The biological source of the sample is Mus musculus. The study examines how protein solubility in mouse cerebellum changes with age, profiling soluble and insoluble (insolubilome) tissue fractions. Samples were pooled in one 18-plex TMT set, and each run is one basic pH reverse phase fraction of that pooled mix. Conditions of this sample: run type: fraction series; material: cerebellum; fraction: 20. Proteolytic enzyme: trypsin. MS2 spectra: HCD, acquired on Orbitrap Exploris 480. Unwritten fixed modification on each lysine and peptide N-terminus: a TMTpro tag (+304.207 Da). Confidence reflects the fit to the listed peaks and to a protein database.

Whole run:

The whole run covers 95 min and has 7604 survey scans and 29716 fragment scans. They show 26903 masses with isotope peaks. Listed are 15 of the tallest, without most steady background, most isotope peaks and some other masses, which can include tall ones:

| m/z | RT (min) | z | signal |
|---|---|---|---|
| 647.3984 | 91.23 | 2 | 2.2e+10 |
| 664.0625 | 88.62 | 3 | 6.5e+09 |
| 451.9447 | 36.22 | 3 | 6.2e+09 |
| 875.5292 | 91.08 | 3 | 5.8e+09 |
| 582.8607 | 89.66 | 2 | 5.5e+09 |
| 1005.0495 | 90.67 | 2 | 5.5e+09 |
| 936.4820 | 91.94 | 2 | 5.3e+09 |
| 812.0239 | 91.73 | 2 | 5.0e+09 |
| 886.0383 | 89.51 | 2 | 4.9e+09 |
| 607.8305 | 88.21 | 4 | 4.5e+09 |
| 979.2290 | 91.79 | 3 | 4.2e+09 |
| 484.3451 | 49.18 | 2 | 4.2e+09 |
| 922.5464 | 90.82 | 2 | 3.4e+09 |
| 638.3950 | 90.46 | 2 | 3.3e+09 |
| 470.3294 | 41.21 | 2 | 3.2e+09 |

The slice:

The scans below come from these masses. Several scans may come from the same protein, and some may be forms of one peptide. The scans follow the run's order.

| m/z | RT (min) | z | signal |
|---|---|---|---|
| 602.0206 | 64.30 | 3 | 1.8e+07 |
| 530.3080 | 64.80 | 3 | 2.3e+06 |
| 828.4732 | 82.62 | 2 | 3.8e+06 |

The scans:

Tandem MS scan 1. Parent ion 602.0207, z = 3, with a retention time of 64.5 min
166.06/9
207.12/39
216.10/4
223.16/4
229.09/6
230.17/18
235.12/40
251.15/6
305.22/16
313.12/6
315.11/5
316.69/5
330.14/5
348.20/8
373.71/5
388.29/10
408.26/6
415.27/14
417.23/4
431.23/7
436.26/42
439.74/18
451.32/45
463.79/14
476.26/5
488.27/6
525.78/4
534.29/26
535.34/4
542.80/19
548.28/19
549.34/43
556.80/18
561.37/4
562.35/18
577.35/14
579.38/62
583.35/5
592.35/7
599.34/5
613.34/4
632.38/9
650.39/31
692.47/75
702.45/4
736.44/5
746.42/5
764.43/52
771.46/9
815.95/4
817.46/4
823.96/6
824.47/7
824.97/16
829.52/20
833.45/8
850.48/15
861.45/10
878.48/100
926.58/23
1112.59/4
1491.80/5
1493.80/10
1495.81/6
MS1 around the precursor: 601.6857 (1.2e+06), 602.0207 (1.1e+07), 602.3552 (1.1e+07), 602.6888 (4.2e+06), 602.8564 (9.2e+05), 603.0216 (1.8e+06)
Rank 1: MITNNPHLQK
Confidence: confident, 99%
Protein: Metabotropic glycine receptor (Gpr158, Q8C419)
Peak annotations: 207.12 (int(PH-CO)), 216.10 (int(TN)), 223.16 (int(HL-CO)), 229.09 (int(NN)), 235.12 (int(PH)), 251.15 (int(HL)), 305.22 (cleaved tag), 330.14 (int(TNN)), 348.20 (int(PHL)), 408.26 (a1), 415.27 (y4^2), 436.26 (b1), 451.32 (y1), 463.79 (y5^2), 476.26 (int(PHLQ)), 548.28 (b7-NH3^2), 549.34 (b2), 556.80 (b7^2), 561.37 (y2-H2O), 562.35 (y2-NH3), 579.38 (y2), 613.34 (b8^2), 632.38 (b3-H2O), 650.39 (b3), 692.47 (y3), 736.44 (a4), 746.42 (b4-H2O), 764.43 (b4), 829.52 (y4), 850.48 (a5), 861.45 (b5-NH3), 878.48 (b5), 926.58 (y5), 1112.59 (b7)

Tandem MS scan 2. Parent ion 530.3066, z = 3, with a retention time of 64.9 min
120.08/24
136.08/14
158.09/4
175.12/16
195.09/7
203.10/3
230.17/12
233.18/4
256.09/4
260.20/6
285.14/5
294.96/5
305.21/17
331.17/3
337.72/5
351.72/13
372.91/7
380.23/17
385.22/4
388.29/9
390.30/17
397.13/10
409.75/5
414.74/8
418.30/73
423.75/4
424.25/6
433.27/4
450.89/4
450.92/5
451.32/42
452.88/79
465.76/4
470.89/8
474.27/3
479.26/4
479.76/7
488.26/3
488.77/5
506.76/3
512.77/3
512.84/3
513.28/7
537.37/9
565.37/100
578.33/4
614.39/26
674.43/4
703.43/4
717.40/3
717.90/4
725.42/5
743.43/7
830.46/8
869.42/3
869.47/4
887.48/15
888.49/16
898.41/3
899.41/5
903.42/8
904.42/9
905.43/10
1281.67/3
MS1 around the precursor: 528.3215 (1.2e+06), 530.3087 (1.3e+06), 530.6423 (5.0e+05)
Rank 1: IFHGSEYK
Confidence: confident, 99%
Protein: Zinc finger FYVE domain-containing protein (Zfyve9, A2A8R0)
Peak annotations: 120.08 (F immonium), 136.08 (Y immonium), 195.09 (int(HG)), 285.14 (int(FH)), 305.21 (cleaved tag), 351.72 (b3^2), 380.23 (b4^2), 390.30 (a1), 414.74 (b5-H2O^2), 418.30 (b1), 423.75 (b5^2), 451.32 (y1), 479.26 (b6-H2O^2), 488.26 (b6^2), 512.77 (y6^2), 537.37 (a2), 565.37 (b2), 614.39 (y2), 674.43 (a3), 725.42 (y3-H2O), 743.43 (y3), 830.46 (y4), 869.47 (y5-H2O), 887.48 (y5), 888.49 (y5 isotope)

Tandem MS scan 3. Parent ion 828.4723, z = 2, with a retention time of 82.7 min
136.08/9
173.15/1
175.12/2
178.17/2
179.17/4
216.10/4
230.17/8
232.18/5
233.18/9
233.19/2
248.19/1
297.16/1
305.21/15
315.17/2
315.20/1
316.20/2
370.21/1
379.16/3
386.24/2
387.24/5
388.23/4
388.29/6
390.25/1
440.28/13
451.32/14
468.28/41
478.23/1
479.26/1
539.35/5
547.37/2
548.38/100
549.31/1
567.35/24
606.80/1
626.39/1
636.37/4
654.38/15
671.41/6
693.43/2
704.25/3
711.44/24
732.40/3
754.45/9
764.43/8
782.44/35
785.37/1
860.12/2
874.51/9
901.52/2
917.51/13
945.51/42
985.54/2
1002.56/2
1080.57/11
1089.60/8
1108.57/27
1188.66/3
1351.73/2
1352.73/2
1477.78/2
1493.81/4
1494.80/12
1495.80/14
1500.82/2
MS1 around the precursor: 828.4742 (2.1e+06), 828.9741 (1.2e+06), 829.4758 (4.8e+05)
Rank 1: YVSQYYPK
Confidence: confident, 99%
Protein: Heterochromatin protein 1-binding protein 3 (Hp1bp3, Q3TEA8)
Peak annotations: 136.08 (Y immonium), 216.10 (int(SQ)), 297.16 (int(VSQ-H2O)), 305.21 (cleaved tag), 315.17 (int(VSQ)), 379.16 (int(SQY)), 440.28 (a1), 451.32 (y1), 468.28 (b1), 478.23 (int(VSQY)), 539.35 (a2), 548.38 (y2), 567.35 (b2), 626.39 (a3), 636.37 (b3-H2O), 654.38 (b3), 693.43 (y3-H2O), 711.44 (y3), 754.45 (a4), 764.43 (b4-H2O), 782.44 (b4), 874.51 (y4), 917.51 (a5), 945.51 (b5), 985.54 (y5-NH3), 1002.56 (y5), 1080.57 (a6), 1089.60 (y6), 1108.57 (b6), 1188.66 (y7)

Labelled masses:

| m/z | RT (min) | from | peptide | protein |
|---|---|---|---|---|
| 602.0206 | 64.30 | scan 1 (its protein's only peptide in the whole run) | MITNNPHLQK | Gpr158 (rests on one peptide) |
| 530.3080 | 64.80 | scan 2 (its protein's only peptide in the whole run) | IFHGSEYK | Zfyve9 (rests on one peptide) |
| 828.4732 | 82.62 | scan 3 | YVSQYYPK | Hp1bp3 |